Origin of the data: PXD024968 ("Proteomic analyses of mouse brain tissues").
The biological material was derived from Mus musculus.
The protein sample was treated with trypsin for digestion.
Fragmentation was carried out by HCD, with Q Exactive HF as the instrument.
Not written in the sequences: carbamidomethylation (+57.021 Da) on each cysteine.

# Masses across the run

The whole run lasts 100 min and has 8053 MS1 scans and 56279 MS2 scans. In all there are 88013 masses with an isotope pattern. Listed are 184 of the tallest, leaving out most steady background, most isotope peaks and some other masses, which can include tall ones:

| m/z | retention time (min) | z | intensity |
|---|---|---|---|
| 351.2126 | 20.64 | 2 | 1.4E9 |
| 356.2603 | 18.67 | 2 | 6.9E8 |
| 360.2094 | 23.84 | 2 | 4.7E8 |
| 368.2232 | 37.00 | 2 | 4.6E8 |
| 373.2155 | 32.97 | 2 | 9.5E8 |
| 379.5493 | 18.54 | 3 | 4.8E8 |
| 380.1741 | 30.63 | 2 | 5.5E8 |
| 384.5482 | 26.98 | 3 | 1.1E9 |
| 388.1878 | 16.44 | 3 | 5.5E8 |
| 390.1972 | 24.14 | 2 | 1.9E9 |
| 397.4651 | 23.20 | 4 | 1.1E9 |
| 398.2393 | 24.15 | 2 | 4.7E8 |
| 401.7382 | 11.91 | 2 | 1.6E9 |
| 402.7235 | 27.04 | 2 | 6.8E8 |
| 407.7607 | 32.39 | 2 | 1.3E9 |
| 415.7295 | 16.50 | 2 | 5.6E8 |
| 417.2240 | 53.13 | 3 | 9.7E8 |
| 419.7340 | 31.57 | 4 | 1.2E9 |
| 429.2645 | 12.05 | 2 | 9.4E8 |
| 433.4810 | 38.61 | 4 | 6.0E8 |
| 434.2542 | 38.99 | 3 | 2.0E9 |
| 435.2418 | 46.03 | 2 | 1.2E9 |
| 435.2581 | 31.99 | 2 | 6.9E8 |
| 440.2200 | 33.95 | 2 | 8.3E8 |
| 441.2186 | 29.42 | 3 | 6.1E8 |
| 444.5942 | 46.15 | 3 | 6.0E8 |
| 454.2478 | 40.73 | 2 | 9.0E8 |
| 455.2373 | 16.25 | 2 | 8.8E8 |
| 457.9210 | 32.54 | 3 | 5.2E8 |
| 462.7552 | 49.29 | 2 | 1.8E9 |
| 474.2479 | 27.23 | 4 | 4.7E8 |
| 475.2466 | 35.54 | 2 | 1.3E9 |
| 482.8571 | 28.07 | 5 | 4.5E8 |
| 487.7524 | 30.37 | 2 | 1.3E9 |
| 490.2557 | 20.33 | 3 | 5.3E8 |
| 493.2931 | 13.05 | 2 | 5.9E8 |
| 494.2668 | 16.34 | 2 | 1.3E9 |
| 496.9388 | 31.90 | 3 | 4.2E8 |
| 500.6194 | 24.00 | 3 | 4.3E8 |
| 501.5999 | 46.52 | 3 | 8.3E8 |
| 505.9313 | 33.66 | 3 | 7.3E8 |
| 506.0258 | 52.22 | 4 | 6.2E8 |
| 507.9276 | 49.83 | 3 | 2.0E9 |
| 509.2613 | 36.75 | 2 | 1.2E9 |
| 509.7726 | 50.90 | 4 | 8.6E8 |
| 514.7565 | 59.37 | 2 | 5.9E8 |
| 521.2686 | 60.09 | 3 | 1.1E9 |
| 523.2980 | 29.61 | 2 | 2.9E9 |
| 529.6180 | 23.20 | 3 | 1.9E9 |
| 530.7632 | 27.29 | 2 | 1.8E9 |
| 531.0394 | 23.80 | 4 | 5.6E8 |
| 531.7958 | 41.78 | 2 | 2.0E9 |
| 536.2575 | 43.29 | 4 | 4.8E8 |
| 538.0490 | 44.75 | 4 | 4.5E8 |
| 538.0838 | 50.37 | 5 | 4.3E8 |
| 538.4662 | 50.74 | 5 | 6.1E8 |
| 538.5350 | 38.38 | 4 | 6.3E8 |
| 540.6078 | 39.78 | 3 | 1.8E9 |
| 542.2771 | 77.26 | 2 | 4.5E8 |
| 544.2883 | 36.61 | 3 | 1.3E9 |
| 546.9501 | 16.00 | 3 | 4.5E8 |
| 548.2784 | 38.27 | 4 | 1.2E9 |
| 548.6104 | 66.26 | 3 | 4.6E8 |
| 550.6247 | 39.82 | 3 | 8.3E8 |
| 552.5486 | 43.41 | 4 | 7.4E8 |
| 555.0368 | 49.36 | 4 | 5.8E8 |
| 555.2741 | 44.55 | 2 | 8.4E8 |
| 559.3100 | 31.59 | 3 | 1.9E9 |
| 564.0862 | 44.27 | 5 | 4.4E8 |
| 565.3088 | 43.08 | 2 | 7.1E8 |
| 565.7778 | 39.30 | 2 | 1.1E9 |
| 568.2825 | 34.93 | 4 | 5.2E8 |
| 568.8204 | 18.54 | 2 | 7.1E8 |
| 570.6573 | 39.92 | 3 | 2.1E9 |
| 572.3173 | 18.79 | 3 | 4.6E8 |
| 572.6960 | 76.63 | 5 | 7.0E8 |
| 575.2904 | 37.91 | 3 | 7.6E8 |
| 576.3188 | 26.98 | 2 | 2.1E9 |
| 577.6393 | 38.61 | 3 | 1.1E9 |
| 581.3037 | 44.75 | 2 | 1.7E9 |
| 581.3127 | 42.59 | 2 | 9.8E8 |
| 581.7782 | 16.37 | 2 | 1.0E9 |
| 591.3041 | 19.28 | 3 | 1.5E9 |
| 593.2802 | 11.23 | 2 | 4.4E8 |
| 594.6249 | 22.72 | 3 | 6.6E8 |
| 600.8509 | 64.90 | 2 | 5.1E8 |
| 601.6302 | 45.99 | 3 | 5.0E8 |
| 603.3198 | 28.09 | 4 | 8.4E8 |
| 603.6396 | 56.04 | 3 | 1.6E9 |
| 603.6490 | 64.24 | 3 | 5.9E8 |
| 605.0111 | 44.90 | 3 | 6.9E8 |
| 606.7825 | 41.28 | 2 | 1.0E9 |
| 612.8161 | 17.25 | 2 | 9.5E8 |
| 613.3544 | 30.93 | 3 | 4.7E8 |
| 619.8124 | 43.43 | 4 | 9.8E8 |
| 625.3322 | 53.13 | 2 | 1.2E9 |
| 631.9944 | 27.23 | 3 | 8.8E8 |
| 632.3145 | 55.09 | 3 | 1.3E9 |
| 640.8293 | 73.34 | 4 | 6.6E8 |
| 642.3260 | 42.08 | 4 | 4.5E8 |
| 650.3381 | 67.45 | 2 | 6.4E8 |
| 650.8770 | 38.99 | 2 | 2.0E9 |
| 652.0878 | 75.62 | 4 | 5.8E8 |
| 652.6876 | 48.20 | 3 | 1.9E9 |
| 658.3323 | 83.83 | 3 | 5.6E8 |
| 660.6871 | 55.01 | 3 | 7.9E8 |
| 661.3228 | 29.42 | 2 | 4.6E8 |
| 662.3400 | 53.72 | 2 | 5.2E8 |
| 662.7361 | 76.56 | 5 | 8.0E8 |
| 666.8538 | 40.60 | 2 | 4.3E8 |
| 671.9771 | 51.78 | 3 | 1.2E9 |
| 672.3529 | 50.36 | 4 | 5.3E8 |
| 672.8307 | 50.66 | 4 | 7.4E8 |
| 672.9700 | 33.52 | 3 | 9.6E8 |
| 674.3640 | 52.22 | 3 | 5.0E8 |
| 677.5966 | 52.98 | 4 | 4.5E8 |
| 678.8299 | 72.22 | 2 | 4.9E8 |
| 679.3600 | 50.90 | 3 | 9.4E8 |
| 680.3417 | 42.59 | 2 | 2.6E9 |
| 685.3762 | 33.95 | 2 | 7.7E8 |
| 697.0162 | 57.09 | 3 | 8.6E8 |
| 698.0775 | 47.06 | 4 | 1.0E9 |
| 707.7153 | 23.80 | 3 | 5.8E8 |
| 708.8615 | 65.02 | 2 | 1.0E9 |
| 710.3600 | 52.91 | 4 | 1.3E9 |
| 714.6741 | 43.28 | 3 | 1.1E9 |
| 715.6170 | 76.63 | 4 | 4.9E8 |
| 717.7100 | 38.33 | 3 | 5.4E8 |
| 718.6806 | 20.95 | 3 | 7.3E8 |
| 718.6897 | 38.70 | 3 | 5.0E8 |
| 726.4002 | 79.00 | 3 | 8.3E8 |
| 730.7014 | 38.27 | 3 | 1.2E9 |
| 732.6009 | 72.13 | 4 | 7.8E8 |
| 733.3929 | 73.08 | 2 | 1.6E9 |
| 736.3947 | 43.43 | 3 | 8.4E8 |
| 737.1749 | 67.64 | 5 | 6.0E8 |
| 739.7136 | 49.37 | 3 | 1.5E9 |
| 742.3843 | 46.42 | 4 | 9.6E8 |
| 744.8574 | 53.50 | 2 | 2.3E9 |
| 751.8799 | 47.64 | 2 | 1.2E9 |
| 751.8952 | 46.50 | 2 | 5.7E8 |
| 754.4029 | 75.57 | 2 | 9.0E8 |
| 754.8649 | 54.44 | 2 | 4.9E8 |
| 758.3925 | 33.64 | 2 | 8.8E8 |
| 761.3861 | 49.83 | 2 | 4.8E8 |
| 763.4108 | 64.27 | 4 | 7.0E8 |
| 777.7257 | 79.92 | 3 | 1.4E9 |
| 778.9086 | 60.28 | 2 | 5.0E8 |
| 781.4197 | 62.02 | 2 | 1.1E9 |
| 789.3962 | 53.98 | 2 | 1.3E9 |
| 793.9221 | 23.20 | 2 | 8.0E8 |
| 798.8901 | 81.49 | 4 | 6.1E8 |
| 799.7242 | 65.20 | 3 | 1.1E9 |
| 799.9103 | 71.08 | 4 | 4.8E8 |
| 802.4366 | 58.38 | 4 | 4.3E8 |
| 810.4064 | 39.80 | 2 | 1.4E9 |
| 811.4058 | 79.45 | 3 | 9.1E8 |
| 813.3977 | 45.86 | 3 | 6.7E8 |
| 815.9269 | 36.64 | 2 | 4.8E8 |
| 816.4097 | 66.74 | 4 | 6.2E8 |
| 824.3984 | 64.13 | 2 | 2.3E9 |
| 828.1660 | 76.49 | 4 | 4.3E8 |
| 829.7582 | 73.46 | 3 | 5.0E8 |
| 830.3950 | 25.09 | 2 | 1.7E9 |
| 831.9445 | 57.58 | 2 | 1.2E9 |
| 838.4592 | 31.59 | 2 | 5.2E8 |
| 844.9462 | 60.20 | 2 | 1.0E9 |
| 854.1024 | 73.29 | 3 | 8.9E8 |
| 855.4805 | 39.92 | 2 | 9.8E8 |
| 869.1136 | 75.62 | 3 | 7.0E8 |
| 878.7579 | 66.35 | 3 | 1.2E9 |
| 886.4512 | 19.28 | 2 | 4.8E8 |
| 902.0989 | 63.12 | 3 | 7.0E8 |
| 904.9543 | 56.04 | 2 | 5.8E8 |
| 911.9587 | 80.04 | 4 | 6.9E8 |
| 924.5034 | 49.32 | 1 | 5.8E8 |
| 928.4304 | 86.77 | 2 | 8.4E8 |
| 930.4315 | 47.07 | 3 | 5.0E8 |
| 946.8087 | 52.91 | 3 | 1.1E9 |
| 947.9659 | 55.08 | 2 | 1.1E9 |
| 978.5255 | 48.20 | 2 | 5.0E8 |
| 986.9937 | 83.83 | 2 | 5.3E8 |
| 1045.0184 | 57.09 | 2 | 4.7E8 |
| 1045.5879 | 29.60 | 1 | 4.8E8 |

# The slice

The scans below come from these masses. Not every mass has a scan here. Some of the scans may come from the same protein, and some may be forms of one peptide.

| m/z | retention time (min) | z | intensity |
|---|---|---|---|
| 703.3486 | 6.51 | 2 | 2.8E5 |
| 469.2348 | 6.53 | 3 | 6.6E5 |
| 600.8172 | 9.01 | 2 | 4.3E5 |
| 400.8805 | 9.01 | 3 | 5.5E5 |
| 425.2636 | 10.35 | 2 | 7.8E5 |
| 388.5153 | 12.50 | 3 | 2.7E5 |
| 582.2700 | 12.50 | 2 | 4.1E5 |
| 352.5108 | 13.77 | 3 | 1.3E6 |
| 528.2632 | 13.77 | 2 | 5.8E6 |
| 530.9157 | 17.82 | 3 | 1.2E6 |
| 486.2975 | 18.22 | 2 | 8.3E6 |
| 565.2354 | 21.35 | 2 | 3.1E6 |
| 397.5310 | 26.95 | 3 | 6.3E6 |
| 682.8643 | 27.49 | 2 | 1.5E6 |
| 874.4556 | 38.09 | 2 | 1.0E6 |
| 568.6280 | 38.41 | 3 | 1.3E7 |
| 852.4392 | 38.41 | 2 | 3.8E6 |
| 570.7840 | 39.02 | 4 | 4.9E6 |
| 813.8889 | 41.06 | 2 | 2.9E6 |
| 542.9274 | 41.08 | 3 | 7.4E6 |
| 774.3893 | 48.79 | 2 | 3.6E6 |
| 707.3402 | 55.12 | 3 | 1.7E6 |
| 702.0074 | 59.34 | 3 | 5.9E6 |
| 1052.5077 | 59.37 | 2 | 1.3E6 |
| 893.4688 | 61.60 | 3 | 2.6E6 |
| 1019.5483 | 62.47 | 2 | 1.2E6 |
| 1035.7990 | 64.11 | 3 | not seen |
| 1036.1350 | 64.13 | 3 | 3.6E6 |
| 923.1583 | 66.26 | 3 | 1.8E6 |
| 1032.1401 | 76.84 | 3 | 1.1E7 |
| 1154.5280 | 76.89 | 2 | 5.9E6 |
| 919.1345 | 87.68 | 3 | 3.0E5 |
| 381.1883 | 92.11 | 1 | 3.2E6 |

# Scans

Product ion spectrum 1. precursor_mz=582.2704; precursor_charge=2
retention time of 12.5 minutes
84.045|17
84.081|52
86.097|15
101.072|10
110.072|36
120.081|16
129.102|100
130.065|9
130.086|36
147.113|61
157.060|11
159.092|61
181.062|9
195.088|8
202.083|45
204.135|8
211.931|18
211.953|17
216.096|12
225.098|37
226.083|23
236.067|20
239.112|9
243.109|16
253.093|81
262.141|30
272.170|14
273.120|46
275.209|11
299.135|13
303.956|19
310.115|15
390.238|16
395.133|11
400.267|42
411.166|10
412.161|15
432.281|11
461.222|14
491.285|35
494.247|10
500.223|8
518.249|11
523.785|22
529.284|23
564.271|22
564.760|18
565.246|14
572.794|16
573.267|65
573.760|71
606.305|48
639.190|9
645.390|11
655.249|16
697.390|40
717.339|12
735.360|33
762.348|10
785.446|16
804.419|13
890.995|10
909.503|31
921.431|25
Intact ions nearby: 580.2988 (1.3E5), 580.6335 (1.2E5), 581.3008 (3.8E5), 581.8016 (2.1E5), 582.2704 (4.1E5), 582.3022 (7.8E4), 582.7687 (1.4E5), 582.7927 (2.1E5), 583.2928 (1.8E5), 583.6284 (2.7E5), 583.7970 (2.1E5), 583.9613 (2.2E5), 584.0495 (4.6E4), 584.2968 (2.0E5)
Ions assigned:
* 147.113 = y1
* 262.141 = y2
* 390.238 = y3
* 491.285 = y4
* 606.305 = y5
* 735.360 = y6
* 921.431 = y7
* 461.222 = y7^2
* 518.249 = y8^2
* 243.109 = b2
* 129.102 = y1-H2O
* 130.086 = y1-NH3
* 717.339 = y6-H2O
* 225.098 = b2-H2O
* 226.083 = b2-NH3
* 412.161 = b3-NH3
* 655.249 = b5-H2O
* 101.072 = a1
* 573.267 = p-H2O^2
* 573.760 = p-NH3^2
* 84.045 = imm E-H2O
* 84.081 = imm K-NH3
* 159.092 = imm W
Proposed peptide: QNWEDTKDK
Match confidence: 0.99

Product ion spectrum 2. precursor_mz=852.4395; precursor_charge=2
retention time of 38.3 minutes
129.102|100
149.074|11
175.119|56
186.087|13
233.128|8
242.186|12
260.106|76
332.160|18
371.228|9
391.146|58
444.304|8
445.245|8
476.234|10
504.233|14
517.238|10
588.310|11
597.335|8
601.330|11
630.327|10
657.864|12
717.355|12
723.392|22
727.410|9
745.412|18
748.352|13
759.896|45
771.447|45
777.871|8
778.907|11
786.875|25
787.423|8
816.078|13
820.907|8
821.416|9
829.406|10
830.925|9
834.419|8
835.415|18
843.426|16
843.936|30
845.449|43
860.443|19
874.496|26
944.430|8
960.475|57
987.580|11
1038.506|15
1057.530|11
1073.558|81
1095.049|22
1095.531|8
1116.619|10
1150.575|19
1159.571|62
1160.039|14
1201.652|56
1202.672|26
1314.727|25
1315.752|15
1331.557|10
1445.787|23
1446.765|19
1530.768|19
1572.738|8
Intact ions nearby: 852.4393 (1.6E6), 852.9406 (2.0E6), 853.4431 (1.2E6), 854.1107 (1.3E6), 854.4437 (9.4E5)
Ions assigned:
* 175.119 = y1
* 444.304 = y3
* 771.447 = y6
* 759.896 = y13^2
* 186.087 = b2
* 517.238 = b5
* 630.327 = b6
* 1057.530 = y9-NH3
* 843.426 = p-H2O^2
Proposed peptide: GQPYAITSDTPELRR
Match confidence: 0.90

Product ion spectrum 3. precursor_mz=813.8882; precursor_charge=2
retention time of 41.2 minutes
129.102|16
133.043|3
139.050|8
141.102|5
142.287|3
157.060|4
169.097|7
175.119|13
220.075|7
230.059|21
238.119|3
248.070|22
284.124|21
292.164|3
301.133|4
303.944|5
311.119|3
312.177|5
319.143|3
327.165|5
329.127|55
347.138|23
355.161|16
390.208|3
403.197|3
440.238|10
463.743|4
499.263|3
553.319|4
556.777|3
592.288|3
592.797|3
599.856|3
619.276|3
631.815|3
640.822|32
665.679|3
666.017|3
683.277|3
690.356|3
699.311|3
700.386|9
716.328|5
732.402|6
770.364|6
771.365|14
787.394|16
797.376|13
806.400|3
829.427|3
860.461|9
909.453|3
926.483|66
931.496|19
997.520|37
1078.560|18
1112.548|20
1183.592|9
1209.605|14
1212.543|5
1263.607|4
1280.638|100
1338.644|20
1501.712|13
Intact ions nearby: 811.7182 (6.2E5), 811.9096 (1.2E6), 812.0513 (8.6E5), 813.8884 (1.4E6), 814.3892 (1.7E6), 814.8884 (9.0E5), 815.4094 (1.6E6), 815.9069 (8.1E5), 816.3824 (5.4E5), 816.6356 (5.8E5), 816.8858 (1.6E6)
Ions assigned:
* 175.119 = y1
* 312.177 = y2
* 440.238 = y3
* 553.319 = y4
* 700.386 = y5
* 829.427 = y6
* 926.483 = y7
* 463.743 = y7^2
* 997.520 = y8
* 499.263 = y8^2
* 1112.548 = y9
* 556.777 = y9^2
* 1183.592 = y10
* 592.288 = y10^2
* 1280.638 = y11
* 640.822 = y11^2
* 690.356 = y12^2
* 248.070 = b2
* 347.138 = b3
* 909.453 = y7-NH3
* 1263.607 = y11-NH3
* 631.815 = y11-H2O^2
* 230.059 = b2-H2O
* 329.127 = b3-H2O
* 683.277 = b7-H2O
* 133.043 = a1
* 220.075 = a2
* 319.143 = a3
* 141.102 = internal PA-CO
* 169.097 = internal PA
* 284.124 = internal PAD
* 355.161 = internal PADA
Proposed peptide: CSVPADAPEFIQHR
Match confidence: 0.99

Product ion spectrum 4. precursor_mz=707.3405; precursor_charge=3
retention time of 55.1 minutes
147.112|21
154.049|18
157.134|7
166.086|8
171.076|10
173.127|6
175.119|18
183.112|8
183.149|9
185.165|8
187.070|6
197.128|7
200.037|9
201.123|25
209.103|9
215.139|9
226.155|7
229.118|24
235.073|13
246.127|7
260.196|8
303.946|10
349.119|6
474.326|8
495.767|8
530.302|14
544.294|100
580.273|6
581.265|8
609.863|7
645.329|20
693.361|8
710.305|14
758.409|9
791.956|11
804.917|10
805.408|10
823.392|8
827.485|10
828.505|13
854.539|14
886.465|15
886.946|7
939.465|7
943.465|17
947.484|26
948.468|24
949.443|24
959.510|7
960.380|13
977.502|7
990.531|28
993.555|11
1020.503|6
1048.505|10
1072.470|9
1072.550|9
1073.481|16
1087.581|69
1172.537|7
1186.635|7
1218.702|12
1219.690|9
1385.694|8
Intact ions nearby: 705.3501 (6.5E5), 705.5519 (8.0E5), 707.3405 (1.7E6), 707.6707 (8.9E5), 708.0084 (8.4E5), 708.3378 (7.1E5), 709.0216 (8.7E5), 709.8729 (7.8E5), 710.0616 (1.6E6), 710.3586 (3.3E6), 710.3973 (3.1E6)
Ions assigned:
* 147.112 = y1
* 260.196 = y2
* 474.326 = y4
* 993.555 = y8
* 1218.702 = y10
* 609.863 = y10^2
* 804.917 = y13^2
* 943.465 = y15^2
* 235.073 = b2
* 349.119 = b3
* 171.076 = b2-CH4SO
Proposed peptide: SM(ox)NYCETPKYQLDTLLK
Match confidence: 0.90

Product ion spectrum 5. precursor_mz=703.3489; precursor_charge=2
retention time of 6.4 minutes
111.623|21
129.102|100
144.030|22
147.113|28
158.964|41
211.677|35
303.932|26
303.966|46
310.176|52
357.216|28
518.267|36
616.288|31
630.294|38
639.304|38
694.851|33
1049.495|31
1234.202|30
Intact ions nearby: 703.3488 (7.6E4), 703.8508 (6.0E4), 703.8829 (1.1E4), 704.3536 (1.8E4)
Ions assigned:
* 147.113 = y1
* 310.176 = y2
* 518.267 = y4
* 1049.495 = y8
* 639.304 = y10^2
* 357.216 = b3
* 630.294 = b10^2
* 129.102 = y1-H2O
Proposed peptide: KLDQCKDHAYK
Match confidence: 0.99

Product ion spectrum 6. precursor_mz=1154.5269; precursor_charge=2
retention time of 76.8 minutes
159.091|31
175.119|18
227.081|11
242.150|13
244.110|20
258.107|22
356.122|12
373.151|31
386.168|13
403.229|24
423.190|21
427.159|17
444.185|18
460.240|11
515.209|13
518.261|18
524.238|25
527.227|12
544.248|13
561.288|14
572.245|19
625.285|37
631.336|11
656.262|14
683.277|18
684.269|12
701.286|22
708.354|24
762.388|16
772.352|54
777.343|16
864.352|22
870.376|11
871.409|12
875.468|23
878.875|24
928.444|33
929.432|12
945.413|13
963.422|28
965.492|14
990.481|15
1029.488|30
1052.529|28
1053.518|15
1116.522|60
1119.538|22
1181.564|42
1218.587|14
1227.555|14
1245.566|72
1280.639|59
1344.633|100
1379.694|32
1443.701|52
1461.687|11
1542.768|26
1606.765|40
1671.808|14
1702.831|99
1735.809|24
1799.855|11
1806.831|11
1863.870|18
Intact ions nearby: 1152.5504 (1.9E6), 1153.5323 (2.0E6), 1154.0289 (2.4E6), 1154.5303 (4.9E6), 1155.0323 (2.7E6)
Ions assigned: nothing assigned
Proposed peptide: none found
Several fragments fit a peptide of similar m/z: WGEAGAEYVVESTGVFTTM(ox)EK/2 at m/z 1154.02, with b2 244.110, b3 373.151, y3 423.190, b4 444.185, y4 524.238, b6 572.245, y5 625.285, b7 701.286, y6 772.352, b8 864.352, y8 928.444, b9 963.422, y9 1029.488, y10 1116.522, y11 1245.566, y12 1344.633, y13 1443.701, y14 1606.765, y15 1735.809, y17 1863.870

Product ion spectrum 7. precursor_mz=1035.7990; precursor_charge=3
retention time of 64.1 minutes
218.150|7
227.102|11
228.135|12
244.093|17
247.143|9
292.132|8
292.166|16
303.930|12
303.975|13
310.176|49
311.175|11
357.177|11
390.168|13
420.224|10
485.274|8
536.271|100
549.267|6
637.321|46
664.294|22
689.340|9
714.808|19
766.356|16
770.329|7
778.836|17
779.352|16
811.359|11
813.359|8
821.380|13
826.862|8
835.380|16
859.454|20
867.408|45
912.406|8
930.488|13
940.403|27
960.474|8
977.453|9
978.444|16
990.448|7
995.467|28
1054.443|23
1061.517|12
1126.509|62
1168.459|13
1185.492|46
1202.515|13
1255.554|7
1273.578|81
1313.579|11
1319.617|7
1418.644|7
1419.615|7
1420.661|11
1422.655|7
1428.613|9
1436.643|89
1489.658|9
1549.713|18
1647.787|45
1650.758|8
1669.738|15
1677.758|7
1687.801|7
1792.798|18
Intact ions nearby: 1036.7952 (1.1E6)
Ions assigned:
* 310.176 = y2
* 536.271 = y4
* 637.321 = y5
* 766.356 = y6
* 867.408 = y7
* 995.467 = y8
* 1126.509 = y9
* 1273.578 = y10
* 1436.643 = y11
* 1549.713 = y12
* 1677.758 = y13
* 1792.798 = y14
* 292.166 = b2
* 420.224 = b3
* 549.267 = b4
* 664.294 = b5
* 811.359 = b6
* 940.403 = b7
* 1054.443 = b8
* 1185.492 = b9
* 1313.579 = b10
* 1428.613 = b11
* 714.808 = b11^2
* 778.836 = b12^2
* 1669.738 = b13
* 835.380 = b13^2
* 990.448 = b15^2
* 977.453 = y8-H2O
* 978.444 = y8-NH3
* 1255.554 = y10-H2O
* 1418.644 = y11-H2O
* 1419.615 = y11-NH3
* 1168.459 = b9-NH3
* 770.329 = b12-NH3^2
* 826.862 = b13-NH3^2
* 912.406 = a7
* 227.102 = internal PE
* 244.093 = internal EN
* 292.132 = internal YQ
* 357.177 = internal DQI
* 390.168 = internal PEY
* 485.274 = internal KDQI
Proposed peptide: KYQEDFENMKDQIYFMQTETPEYK
Match confidence: 0.99

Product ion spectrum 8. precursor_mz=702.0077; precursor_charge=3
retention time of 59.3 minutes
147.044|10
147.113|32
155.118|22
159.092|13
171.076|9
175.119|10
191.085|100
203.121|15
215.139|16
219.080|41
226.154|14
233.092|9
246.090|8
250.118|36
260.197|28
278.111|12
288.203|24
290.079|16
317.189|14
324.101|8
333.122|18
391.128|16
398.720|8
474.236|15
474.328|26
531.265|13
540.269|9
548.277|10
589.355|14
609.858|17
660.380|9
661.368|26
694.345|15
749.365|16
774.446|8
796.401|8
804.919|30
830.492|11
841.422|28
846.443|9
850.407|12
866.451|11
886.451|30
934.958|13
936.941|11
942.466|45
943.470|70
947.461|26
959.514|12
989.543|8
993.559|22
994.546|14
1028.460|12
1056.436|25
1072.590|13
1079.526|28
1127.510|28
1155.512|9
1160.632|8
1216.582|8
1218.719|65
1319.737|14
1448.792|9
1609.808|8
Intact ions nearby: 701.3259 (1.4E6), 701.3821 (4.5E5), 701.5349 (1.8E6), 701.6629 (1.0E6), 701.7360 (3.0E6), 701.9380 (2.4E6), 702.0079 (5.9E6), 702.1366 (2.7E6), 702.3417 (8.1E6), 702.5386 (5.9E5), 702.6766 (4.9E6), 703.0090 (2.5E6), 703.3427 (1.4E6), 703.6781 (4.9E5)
Compared with scan 4, the neutral mass is about 16.00 Da lighter. Recurring here: that scan's y1, y2, y4, y8, y10, y10^2, y13^2 and y15^2. Moved by the same mass: scan 4's b2 to 219.080, b3 to 333.122.
Ions assigned:
* 147.113 = y1
* 260.197 = y2
* 474.328 = y4
* 589.355 = y5
* 830.492 = y7
* 993.559 = y8
* 1218.719 = y10
* 609.858 = y10^2
* 660.380 = y11^2
* 1448.792 = y12
* 804.919 = y13^2
* 886.451 = y14^2
* 943.470 = y15^2
* 219.080 = b2
* 333.122 = b3
* 796.401 = y13-NH3^2
* 934.958 = y15-NH3^2
* 191.085 = a2
* 215.139 = internal TL
* 226.154 = internal PK
* 246.090 = internal MN
* 250.118 = internal NY-CO
* 278.111 = internal NY
* 290.079 = internal CE
* 324.101 = internal YC
* 391.128 = internal CET
Proposed peptide: SMNYCETPKYQLDTLLK
Match confidence: 0.99

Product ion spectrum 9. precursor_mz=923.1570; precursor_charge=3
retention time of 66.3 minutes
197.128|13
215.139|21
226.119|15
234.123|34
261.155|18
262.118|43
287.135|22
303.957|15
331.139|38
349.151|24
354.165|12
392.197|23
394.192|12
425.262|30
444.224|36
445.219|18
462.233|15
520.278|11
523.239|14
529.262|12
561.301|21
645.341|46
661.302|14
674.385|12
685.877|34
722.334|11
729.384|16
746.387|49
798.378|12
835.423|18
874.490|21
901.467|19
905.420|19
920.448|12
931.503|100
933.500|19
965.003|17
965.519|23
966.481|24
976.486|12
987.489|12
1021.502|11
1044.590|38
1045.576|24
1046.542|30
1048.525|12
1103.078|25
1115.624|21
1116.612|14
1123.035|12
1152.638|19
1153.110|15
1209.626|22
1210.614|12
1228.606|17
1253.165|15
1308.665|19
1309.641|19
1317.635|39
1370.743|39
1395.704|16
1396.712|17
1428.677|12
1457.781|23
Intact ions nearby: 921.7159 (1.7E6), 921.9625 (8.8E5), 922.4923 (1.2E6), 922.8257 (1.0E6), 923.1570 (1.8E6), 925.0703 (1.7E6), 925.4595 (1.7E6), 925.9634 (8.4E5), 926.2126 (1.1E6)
Ions assigned:
* 645.341 = y5
* 746.387 = y6
* 874.490 = y7
* 931.503 = y8
* 1044.590 = y9
* 1115.624 = y10
* 1370.743 = y13
* 685.877 = y13^2
* 1457.781 = y14
* 729.384 = y14^2
* 965.003 = y18^2
* 1046.542 = y19^2
* 1103.078 = y20^2
* 1152.638 = y21^2
* 262.118 = b2
* 349.151 = b3
* 462.233 = b4
* 561.301 = b5
* 674.385 = b6
* 1209.626 = b10
* 1308.665 = b11
* 1395.704 = b12
* 331.139 = b3-H2O
* 444.224 = b4-H2O
* 234.123 = a2
* 1396.712 = b12 M+1
Proposed peptide: NFSLVLYKEDVSPGTAIGKTPEMLR isolated at M+2
Match confidence: 0.99

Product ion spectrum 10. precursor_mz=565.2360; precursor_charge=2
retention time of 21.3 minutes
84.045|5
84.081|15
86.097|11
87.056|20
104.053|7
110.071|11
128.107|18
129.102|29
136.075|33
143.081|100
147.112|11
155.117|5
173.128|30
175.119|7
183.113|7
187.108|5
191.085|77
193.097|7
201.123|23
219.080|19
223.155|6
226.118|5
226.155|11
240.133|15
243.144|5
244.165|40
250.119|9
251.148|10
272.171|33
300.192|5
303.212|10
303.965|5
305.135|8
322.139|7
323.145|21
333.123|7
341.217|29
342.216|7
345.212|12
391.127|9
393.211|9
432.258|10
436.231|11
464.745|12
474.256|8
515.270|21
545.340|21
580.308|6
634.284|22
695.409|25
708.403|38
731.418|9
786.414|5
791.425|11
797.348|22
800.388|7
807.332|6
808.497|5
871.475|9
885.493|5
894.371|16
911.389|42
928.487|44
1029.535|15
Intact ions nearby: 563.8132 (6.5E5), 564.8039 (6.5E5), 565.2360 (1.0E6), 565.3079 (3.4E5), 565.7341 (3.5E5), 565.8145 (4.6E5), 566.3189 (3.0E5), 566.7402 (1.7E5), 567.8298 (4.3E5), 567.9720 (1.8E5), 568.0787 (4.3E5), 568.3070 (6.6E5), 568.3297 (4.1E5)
Relative to scan 8, this peptide measures about 974.54 Da lighter. Recurring here: that scan's b2, b3 and y1. Moved by the same mass: scan 8's y12 to 474.256 (y4 here).
Ions assigned:
* 147.112 = y1
* 244.165 = y2
* 345.212 = y3
* 474.256 = y4
* 634.284 = y5
* 797.348 = y6
* 911.389 = y7
* 219.080 = b2
* 333.123 = b3
* 129.102 = y1-H2O
* 226.155 = y2-H2O
* 894.371 = y7-NH3
* 191.085 = a2
* 391.127 = internal CET
* 84.045 = imm E-H2O
* 84.081 = imm K-NH3
* 87.056 = imm N
* 104.053 = imm M
* 136.075 = imm Y
Proposed peptide: SMNYCETPK
Match confidence: 0.99
Probable second peptide in the scan: VTGYYIERK/2 at m/z 564.81, with b2 201.123, y2 303.212, y3 432.258, y4 545.340, y5 708.403, y7 928.487, y8 1029.535

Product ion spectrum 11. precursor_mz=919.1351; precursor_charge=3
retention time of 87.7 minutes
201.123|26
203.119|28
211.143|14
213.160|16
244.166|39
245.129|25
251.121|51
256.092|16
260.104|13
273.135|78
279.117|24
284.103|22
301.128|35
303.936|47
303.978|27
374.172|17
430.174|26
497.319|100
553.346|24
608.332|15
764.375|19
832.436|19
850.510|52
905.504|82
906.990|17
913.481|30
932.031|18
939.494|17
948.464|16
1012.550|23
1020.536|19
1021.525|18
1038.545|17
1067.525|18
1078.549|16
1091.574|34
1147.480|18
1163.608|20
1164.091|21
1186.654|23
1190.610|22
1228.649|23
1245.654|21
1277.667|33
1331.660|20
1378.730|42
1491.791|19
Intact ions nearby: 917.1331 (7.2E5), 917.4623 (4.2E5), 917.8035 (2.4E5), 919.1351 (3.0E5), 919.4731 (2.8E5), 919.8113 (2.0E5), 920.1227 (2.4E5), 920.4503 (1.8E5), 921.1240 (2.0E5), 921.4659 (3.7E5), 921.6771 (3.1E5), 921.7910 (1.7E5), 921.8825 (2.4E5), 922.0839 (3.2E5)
Ions assigned:
* 244.166 = y2
* 905.504 = y8
* 1020.536 = y9
* 1091.574 = y10
* 1277.667 = y12
* 1378.730 = y13
* 1491.791 = y14
* 832.436 = y16^2
* 1078.549 = y20^2
* 1163.608 = y22^2
* 301.128 = b2
* 430.174 = b3
* 284.103 = b2-NH3
* 273.135 = a2
Proposed peptide: NWEGLESLYATLTSVADPSKTFTPK
Match confidence: 0.90

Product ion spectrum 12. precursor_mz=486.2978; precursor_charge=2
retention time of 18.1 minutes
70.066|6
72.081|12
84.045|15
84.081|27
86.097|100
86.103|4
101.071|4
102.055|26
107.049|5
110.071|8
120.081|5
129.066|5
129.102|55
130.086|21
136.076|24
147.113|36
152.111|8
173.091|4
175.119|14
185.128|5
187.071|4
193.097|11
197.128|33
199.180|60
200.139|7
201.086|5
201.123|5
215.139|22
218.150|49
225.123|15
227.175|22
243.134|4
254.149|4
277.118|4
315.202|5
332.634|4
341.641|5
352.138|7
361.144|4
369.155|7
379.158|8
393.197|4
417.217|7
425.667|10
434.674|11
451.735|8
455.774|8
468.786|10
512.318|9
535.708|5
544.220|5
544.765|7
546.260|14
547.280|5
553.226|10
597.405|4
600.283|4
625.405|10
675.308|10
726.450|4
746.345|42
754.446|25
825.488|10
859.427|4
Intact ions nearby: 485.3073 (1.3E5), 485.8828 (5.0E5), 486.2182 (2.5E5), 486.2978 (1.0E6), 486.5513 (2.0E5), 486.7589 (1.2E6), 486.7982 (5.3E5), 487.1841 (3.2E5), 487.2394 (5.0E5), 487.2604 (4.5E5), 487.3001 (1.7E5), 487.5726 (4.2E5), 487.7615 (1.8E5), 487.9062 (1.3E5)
Ions assigned:
* 147.113 = y1
* 218.150 = y2
* 754.446 = b7
* 825.488 = b8
* 129.102 = y1-H2O
* 130.086 = y1-NH3
* 200.139 = y2-H2O
* 201.123 = y2-NH3
* 625.405 = y6-H2O
* 102.055 = a1
* 726.450 = a7
* 70.066 = imm P
* 72.081 = imm V
* 84.045 = imm E-H2O
* 84.081 = imm K-NH3
Proposed peptide: EKAKTPVAK
Match confidence: 0.30
Probable second peptide in the scan: LLAEENQR/2 at m/z 486.76, with y1 175.119, b2 227.175, y4 546.260, y5 675.308, y6 746.345, y7 859.427

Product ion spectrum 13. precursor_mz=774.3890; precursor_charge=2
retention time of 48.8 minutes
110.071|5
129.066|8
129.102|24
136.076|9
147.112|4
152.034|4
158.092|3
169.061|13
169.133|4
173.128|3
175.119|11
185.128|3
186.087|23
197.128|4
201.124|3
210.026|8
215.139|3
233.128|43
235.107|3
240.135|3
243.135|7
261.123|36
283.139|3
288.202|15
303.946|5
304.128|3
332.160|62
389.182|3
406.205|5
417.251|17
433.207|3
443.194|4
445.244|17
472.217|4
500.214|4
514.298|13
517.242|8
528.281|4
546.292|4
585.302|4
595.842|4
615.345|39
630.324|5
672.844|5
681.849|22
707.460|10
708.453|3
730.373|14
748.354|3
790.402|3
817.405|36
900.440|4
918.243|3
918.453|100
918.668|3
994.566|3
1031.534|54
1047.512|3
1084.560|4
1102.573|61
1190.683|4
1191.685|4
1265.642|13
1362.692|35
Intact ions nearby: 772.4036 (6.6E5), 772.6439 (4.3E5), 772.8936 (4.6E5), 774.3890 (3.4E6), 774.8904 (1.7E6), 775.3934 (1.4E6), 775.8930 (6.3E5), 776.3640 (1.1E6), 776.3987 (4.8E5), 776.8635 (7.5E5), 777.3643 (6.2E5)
Against scan 2, this peptide measures about 156.10 Da lighter. Shared peaks include scan 2's b2, b5, b6 and y1. Shifted by that mass, divided by the ion's charge: scan 2's y3 to 288.202 (y2 here), y6 to 615.345 (y5 here), y13^2 to 681.849 (y12^2 here).
Ions assigned:
* 175.119 = y1
* 288.202 = y2
* 417.251 = y3
* 514.298 = y4
* 615.345 = y5
* 730.373 = y6
* 817.405 = y7
* 918.453 = y8
* 1031.534 = y9
* 1102.573 = y10
* 1265.642 = y11
* 1362.692 = y12
* 681.849 = y12^2
* 186.087 = b2
* 283.139 = b3
* 517.242 = b5
* 630.324 = b6
* 900.440 = y8-H2O
* 1084.560 = y10-H2O
* 672.844 = y12-H2O^2
* 169.061 = b2-NH3
* 500.214 = b5-NH3
* 158.092 = a2
* 185.128 = internal AI
* 197.128 = internal IT-H2O
* 215.139 = internal IT
* 233.128 = internal PY-CO
* 235.107 = internal YA
* 243.135 = internal EL
* 261.123 = internal PY
* 332.160 = internal PYA
* 389.182 = internal QPY
* 445.244 = internal PYAI
* 546.292 = internal PYAIT
* 136.076 = imm Y
Proposed peptide: GQPYAITSDTPELR
Match confidence: 0.99

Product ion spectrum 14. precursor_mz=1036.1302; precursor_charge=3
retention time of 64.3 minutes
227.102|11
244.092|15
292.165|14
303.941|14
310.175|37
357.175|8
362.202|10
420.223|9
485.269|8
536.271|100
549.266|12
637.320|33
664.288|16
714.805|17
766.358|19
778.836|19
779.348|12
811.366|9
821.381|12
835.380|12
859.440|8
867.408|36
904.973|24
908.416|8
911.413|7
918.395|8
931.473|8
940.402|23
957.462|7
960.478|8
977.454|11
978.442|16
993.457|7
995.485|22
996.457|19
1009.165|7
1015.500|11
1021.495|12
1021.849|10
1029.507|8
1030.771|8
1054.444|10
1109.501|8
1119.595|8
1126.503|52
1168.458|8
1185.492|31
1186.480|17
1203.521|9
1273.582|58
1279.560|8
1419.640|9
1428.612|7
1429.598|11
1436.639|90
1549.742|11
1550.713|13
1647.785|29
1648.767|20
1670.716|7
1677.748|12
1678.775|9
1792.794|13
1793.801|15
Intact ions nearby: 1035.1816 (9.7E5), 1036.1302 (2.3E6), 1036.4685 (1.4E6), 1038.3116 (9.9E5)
Ions assigned:
* 310.175 = y2
* 536.271 = y4
* 637.320 = y5
* 766.358 = y6
* 867.408 = y7
* 1126.503 = y9
* 1273.582 = y10
* 1436.639 = y11
* 1549.742 = y12
* 1792.794 = y14
* 292.165 = b2
* 420.223 = b3
* 549.266 = b4
* 664.288 = b5
* 811.366 = b6
* 940.402 = b7
* 1054.444 = b8
* 1185.492 = b9
* 1428.612 = b11
* 714.805 = b11^2
* 778.836 = b12^2
* 835.380 = b13^2
* 977.454 = y8-H2O
* 978.442 = y8-NH3
* 1168.458 = b9-NH3
* 227.102 = internal PE
* 244.092 = internal EN
* 357.175 = internal DQI
* 485.269 = internal KDQI
* 1793.801 = y14 M+1
Proposed peptide: KYQEDFENMKDQIYFMQTETPEYK isolated at M+1
Match confidence: 0.85

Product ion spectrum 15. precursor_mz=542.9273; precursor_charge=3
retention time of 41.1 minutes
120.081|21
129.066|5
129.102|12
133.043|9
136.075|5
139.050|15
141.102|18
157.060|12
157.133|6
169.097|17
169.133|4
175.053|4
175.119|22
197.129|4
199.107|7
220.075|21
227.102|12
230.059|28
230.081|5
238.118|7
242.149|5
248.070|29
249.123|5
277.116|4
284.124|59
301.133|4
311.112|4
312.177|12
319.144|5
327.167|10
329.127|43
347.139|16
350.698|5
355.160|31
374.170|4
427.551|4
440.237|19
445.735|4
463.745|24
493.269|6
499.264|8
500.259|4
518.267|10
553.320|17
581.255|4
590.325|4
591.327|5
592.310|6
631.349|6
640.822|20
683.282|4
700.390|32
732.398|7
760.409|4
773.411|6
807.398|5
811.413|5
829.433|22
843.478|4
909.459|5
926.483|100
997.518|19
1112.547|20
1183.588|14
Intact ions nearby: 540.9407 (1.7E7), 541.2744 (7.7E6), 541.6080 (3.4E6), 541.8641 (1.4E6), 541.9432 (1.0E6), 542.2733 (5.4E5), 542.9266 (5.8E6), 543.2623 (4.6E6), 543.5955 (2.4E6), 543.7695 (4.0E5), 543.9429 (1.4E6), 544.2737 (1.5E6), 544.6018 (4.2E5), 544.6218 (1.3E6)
The same neutral mass as scan 3, at another charge and at about the same time. The peaks in common include that scan's y6, y7, y7^2, y8, y8^2, y9, y10 and y11^2.
Ions assigned:
* 175.119 = y1
* 312.177 = y2
* 440.237 = y3
* 553.320 = y4
* 700.390 = y5
* 350.698 = y5^2
* 829.433 = y6
* 926.483 = y7
* 463.745 = y7^2
* 997.518 = y8
* 499.264 = y8^2
* 1112.547 = y9
* 1183.588 = y10
* 640.822 = y11^2
* 427.551 = y11^3
* 248.070 = b2
* 347.139 = b3
* 811.413 = y6-H2O
* 909.459 = y7-NH3
* 230.059 = b2-H2O
* 329.127 = b3-H2O
* 683.282 = b7-H2O
* 133.043 = a1
* 220.075 = a2
* 319.144 = a3
* 141.102 = internal PA-CO
* 169.097 = internal PA
* 169.133 = internal VP-CO
* 197.129 = internal VP
* 199.107 = internal PE-CO
* 227.102 = internal PE
* 242.149 = internal IQ
* 249.123 = internal EF-CO
* 277.116 = internal EF
* 284.124 = internal PAD
* 355.160 = internal PADA
* 374.170 = internal PEF
* 581.255 = internal PADAPE
* 120.081 = imm F
Proposed peptide: CSVPADAPEFIQHR
Match confidence: 0.99

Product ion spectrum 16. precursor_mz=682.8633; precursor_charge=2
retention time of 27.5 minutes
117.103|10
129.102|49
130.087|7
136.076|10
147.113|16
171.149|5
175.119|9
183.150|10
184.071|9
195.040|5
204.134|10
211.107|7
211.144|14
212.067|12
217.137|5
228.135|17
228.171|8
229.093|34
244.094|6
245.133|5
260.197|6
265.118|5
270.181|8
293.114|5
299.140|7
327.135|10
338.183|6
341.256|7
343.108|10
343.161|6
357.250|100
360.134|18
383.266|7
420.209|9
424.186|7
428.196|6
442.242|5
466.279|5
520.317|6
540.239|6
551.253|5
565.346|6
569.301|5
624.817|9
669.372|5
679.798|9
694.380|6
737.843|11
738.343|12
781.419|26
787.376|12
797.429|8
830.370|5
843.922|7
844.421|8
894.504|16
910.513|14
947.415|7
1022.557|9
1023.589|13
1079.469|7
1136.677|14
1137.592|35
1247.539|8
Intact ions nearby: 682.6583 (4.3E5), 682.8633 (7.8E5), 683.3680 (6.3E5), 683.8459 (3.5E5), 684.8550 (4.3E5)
Ions assigned:
* 175.119 = y1
* 338.183 = y2
* 466.279 = y3
* 565.346 = y4
* 781.419 = y6
* 894.504 = y7
* 1022.557 = y8
* 1137.592 = y9
* 569.301 = y9^2
* 228.135 = b2
* 343.161 = b3
* 624.817 = y10-NH3^2
* 211.107 = b2-NH3
* 136.076 = imm Y
Proposed peptide: VQDQLSEVKYR
Match confidence: 0.99

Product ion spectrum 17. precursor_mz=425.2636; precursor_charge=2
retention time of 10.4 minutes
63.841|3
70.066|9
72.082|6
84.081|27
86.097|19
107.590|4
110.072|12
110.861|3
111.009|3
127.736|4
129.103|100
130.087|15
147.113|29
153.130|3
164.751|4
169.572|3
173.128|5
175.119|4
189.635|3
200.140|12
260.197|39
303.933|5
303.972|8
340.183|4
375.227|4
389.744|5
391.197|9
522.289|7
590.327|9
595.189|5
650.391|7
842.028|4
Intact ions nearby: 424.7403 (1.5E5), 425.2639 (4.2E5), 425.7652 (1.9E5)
Ions assigned:
* 147.113 = y1
* 260.197 = y2
* 375.227 = y3
* 522.289 = y4
* 650.391 = y5
* 389.744 = y6^2
* 200.140 = b2
* 590.327 = b5
* 129.103 = y1-H2O
* 130.087 = y1-NH3
* 391.197 = internal KFD
* 84.081 = imm K-NH3
* 86.097 = imm L/I
Proposed peptide: AKKFDIK
Match confidence: 0.99

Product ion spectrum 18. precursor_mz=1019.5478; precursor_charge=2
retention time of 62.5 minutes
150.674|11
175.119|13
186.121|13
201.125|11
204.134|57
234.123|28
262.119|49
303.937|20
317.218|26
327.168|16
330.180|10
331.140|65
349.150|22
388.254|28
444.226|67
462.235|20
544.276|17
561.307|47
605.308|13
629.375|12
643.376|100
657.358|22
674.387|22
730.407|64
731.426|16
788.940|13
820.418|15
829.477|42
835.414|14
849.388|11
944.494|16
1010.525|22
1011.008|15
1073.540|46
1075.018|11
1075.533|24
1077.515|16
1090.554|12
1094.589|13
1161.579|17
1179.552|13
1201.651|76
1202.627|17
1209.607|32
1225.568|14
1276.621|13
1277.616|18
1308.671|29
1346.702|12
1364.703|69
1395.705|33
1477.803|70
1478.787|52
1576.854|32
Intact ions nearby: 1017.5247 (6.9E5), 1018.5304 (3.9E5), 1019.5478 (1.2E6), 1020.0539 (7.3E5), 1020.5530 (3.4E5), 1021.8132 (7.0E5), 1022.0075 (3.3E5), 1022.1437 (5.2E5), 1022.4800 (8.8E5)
Ions assigned:
* 204.134 = y2
* 317.218 = y3
* 388.254 = y4
* 643.376 = y7
* 730.407 = y8
* 829.477 = y9
* 944.494 = y10
* 1073.540 = y11
* 1201.651 = y12
* 1364.703 = y13
* 1477.803 = y14
* 1576.854 = y15
* 788.940 = y15^2
* 262.119 = b2
* 349.150 = b3
* 462.235 = b4
* 561.307 = b5
* 674.387 = b6
* 1094.589 = b9
* 1209.607 = b10
* 605.308 = b10^2
* 1308.671 = b11
* 1395.705 = b12
* 186.121 = y2-H2O
* 1346.702 = y13-H2O
* 331.140 = b3-H2O
* 444.226 = b4-H2O
* 544.276 = b5-NH3
* 657.358 = b6-NH3
* 820.418 = b7-NH3
* 234.123 = a2
* 1010.525 = p-H2O^2
* 201.125 = internal SL
* 327.168 = internal PGTA
Proposed peptide: NFSLVLYKEDVSPGTAIGK
Match confidence: 0.99

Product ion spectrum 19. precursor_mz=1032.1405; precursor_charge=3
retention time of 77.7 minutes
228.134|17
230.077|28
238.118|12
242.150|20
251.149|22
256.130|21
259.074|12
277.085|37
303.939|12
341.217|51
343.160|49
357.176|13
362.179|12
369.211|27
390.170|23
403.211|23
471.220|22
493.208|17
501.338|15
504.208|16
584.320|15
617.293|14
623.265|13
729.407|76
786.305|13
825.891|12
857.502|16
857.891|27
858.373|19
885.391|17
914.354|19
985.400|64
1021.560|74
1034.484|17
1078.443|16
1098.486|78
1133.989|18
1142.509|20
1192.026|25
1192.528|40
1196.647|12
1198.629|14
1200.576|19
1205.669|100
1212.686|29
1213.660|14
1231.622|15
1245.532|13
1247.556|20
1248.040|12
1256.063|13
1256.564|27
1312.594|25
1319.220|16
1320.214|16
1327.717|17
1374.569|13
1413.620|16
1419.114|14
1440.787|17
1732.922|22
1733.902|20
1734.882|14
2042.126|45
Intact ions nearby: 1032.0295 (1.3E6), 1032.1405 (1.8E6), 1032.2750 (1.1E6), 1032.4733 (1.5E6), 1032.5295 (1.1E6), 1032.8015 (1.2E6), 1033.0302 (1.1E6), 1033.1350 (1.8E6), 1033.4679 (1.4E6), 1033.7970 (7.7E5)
Ions assigned:
* 501.338 = y4
* 1192.026 = y20^2
* 1256.063 = y21^2
* 1312.594 = y22^2
* 230.077 = b2
* 343.160 = b3
* 471.220 = b4
* 1133.989 = y19-NH3^2
* 1192.528 = y20^2 M+1
* 1256.564 = y21^2 M+1
Proposed peptide: NDLQLQVQAEQDNLADAEERCDQLIK, carrying a calcium ion in place of two protons (+37.947 Da) at an undetermined site
Match confidence: 0.40

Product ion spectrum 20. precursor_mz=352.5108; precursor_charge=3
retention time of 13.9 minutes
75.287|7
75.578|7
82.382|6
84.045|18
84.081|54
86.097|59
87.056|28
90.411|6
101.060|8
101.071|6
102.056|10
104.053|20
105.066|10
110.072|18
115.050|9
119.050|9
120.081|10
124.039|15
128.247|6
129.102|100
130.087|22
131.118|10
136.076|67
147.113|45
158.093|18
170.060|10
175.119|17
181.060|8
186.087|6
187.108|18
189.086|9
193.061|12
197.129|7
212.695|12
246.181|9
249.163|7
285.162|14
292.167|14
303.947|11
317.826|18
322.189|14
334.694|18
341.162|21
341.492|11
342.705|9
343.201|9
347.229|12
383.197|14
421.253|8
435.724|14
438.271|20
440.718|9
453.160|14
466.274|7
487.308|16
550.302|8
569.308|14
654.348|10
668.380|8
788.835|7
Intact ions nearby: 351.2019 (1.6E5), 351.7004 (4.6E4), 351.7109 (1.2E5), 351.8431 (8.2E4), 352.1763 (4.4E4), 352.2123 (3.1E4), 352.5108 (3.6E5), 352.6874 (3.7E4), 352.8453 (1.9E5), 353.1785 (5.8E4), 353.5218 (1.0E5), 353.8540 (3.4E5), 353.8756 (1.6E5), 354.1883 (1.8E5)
Ions assigned:
* 147.113 = y1
* 438.271 = y3
* 569.308 = y4
* 285.162 = y4^2
* 668.380 = y5
* 334.694 = y5^2
* 435.724 = y7^2
* 186.087 = b2
* 129.102 = y1-H2O
* 130.087 = y1-NH3
* 383.197 = y6-H2O^2
* 87.056 = a1
* 158.093 = a2
* 84.081 = imm K-NH3
* 104.053 = imm M
* 136.076 = imm Y
Proposed peptide: NASDVMYKK
Match confidence: 0.99

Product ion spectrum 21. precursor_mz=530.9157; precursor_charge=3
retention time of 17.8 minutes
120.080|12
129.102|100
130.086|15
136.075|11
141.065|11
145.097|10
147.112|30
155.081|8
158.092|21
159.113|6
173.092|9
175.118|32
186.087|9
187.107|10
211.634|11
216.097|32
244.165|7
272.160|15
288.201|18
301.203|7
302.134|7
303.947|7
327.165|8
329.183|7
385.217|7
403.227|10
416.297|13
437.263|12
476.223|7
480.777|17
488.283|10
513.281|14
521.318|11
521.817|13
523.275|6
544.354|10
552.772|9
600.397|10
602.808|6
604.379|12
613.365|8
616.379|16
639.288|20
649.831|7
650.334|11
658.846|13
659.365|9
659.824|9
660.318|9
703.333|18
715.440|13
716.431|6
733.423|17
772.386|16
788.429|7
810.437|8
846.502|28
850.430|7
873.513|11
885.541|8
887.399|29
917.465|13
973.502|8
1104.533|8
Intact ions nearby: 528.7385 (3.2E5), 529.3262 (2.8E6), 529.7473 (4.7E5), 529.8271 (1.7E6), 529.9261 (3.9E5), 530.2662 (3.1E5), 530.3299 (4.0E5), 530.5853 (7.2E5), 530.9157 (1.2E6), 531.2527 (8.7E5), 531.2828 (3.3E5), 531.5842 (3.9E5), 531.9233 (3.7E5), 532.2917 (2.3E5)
Relative to scan 20, this peptide measures about 535.21 Da heavier. Shared peaks include scan 20's b2 and y1. Moved by the same mass, divided by the ion's charge: scan 20's y3 to 973.502 (y7 here), y4 to 1104.533 (y8 here), y4^2 to 552.772 (y8^2 here), y7^2 to 703.333 (y11^2 here).
Ions assigned:
* 147.112 = y1
* 810.437 = y6
* 973.502 = y7
* 1104.533 = y8
* 552.772 = y8^2
* 659.824 = y10^2
* 703.333 = y11^2
* 186.087 = b2
* 129.102 = y1-H2O
* 130.086 = y1-NH3
* 158.092 = a2
* 136.075 = imm Y
Proposed peptide: NASDVMYKKDYEK
Match confidence: 0.90

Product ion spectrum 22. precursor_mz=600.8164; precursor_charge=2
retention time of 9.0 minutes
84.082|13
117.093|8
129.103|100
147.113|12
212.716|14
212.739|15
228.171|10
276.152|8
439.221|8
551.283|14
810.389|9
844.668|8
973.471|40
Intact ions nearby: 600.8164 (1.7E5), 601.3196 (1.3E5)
Ions assigned:
* 147.113 = y1
* 276.152 = y2
* 439.221 = y3
* 810.389 = y6
* 973.471 = y7
* 551.283 = y8^2
* 228.171 = b2
* 129.103 = y1-H2O
* 84.082 = imm K-NH3
Proposed peptide: VKYKQDYEK
Match confidence: 0.99

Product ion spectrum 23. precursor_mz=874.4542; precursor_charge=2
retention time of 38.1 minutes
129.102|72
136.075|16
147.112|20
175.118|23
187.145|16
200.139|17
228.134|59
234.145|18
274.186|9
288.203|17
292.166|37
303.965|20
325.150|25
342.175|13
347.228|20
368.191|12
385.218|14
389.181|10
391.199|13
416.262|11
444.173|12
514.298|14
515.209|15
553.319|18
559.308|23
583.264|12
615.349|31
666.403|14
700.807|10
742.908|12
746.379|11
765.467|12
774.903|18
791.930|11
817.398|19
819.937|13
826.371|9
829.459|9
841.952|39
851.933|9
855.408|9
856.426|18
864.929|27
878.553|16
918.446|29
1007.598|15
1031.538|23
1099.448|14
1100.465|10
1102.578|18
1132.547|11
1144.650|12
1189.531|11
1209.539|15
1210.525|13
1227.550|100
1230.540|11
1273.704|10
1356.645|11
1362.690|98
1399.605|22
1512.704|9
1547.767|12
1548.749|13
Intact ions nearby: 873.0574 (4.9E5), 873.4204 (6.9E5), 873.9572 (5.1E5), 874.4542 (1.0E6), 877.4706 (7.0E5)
Ions assigned:
* 175.118 = y1
* 288.203 = y2
* 514.298 = y4
* 615.349 = y5
* 817.398 = y7
* 918.446 = y8
* 1031.538 = y9
* 1102.578 = y10
* 1362.690 = y12
* 1547.767 = y14
* 200.139 = b2
* 385.218 = b4
* 829.459 = b8
* 1132.547 = b11
* 368.191 = b4-NH3
* 389.181 = internal QPY
* 136.075 = imm Y
Proposed peptide: AKGQPYAITSDTPELR isolated at M+1
Match confidence: 0.98

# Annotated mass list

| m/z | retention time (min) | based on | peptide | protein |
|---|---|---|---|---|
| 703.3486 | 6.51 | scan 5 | KLDQCKDHAYK | Neb |
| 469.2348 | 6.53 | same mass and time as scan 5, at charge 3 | KLDQCKDHAYK | Neb |
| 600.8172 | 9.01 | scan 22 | VKYKQDYEK | Neb |
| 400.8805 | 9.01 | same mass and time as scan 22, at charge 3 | VKYKQDYEK | Neb |
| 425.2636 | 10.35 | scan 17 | AKKFDIK | Neb |
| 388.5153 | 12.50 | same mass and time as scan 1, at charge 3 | QNWEDTKDK | Neb |
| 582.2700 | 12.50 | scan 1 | QNWEDTKDK | Neb |
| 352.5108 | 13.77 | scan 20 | NASDVMYKK | Neb |
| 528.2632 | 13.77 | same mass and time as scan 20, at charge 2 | NASDVMYKK | Neb |
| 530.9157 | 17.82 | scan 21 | NASDVMYKKDYEK | Neb |
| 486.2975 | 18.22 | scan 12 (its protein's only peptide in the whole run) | EKAKTPVAK (only a guess) | Dnai1, if the peptide is right (rests on one peptide) |
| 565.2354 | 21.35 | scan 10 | SMNYCETPK | Neb |
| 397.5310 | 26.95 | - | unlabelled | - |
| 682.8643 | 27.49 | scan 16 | VQDQLSEVKYR | Neb |
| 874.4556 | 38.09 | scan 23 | AKGQPYAITSDTPELR isolated at M+1 | Neb |
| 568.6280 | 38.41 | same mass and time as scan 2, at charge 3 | GQPYAITSDTPELRR | Neb |
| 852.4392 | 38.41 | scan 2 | GQPYAITSDTPELRR | Neb |
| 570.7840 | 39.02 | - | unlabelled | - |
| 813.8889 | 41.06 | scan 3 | CSVPADAPEFIQHR | Neb |
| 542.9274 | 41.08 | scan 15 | CSVPADAPEFIQHR | Neb |
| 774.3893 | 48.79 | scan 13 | GQPYAITSDTPELR | Neb |
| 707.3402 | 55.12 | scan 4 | SM(ox)NYCETPKYQLDTLLK | Neb |
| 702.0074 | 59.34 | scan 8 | SMNYCETPKYQLDTLLK | Neb |
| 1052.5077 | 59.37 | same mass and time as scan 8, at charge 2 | SMNYCETPKYQLDTLLK | Neb |
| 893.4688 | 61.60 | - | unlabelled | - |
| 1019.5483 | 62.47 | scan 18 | NFSLVLYKEDVSPGTAIGK | a variant or close relative of Neb |
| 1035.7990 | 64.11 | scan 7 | KYQEDFENMKDQIYFMQTETPEYK | Neb |
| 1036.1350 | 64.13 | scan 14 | KYQEDFENMKDQIYFMQTETPEYK isolated at M+1 | Neb |
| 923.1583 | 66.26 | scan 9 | NFSLVLYKEDVSPGTAIGKTPEMLR isolated at M+2 | a variant or close relative of Neb |
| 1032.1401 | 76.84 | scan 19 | NDLQLQVQAEQDNLADAEERCDQLIK, carrying a calcium ion in place of two protons (+37.947 Da) at an undetermined site (only a guess) | Myh7, if the peptide is right |
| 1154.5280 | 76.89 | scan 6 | unlabelled | - |
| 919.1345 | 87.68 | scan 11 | NWEGLESLYATLTSVADPSKTFTPK | Dhrs7c |
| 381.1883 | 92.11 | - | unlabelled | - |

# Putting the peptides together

- Scans 1, 2, 3, 4, 5, 7, 8, 9, 10, 13, 14, 15, 16, 17, 18, 20, 21, 22 and 23: 16 peptides of Nebulin (Neb, A0A571BF58) or of its close relatives.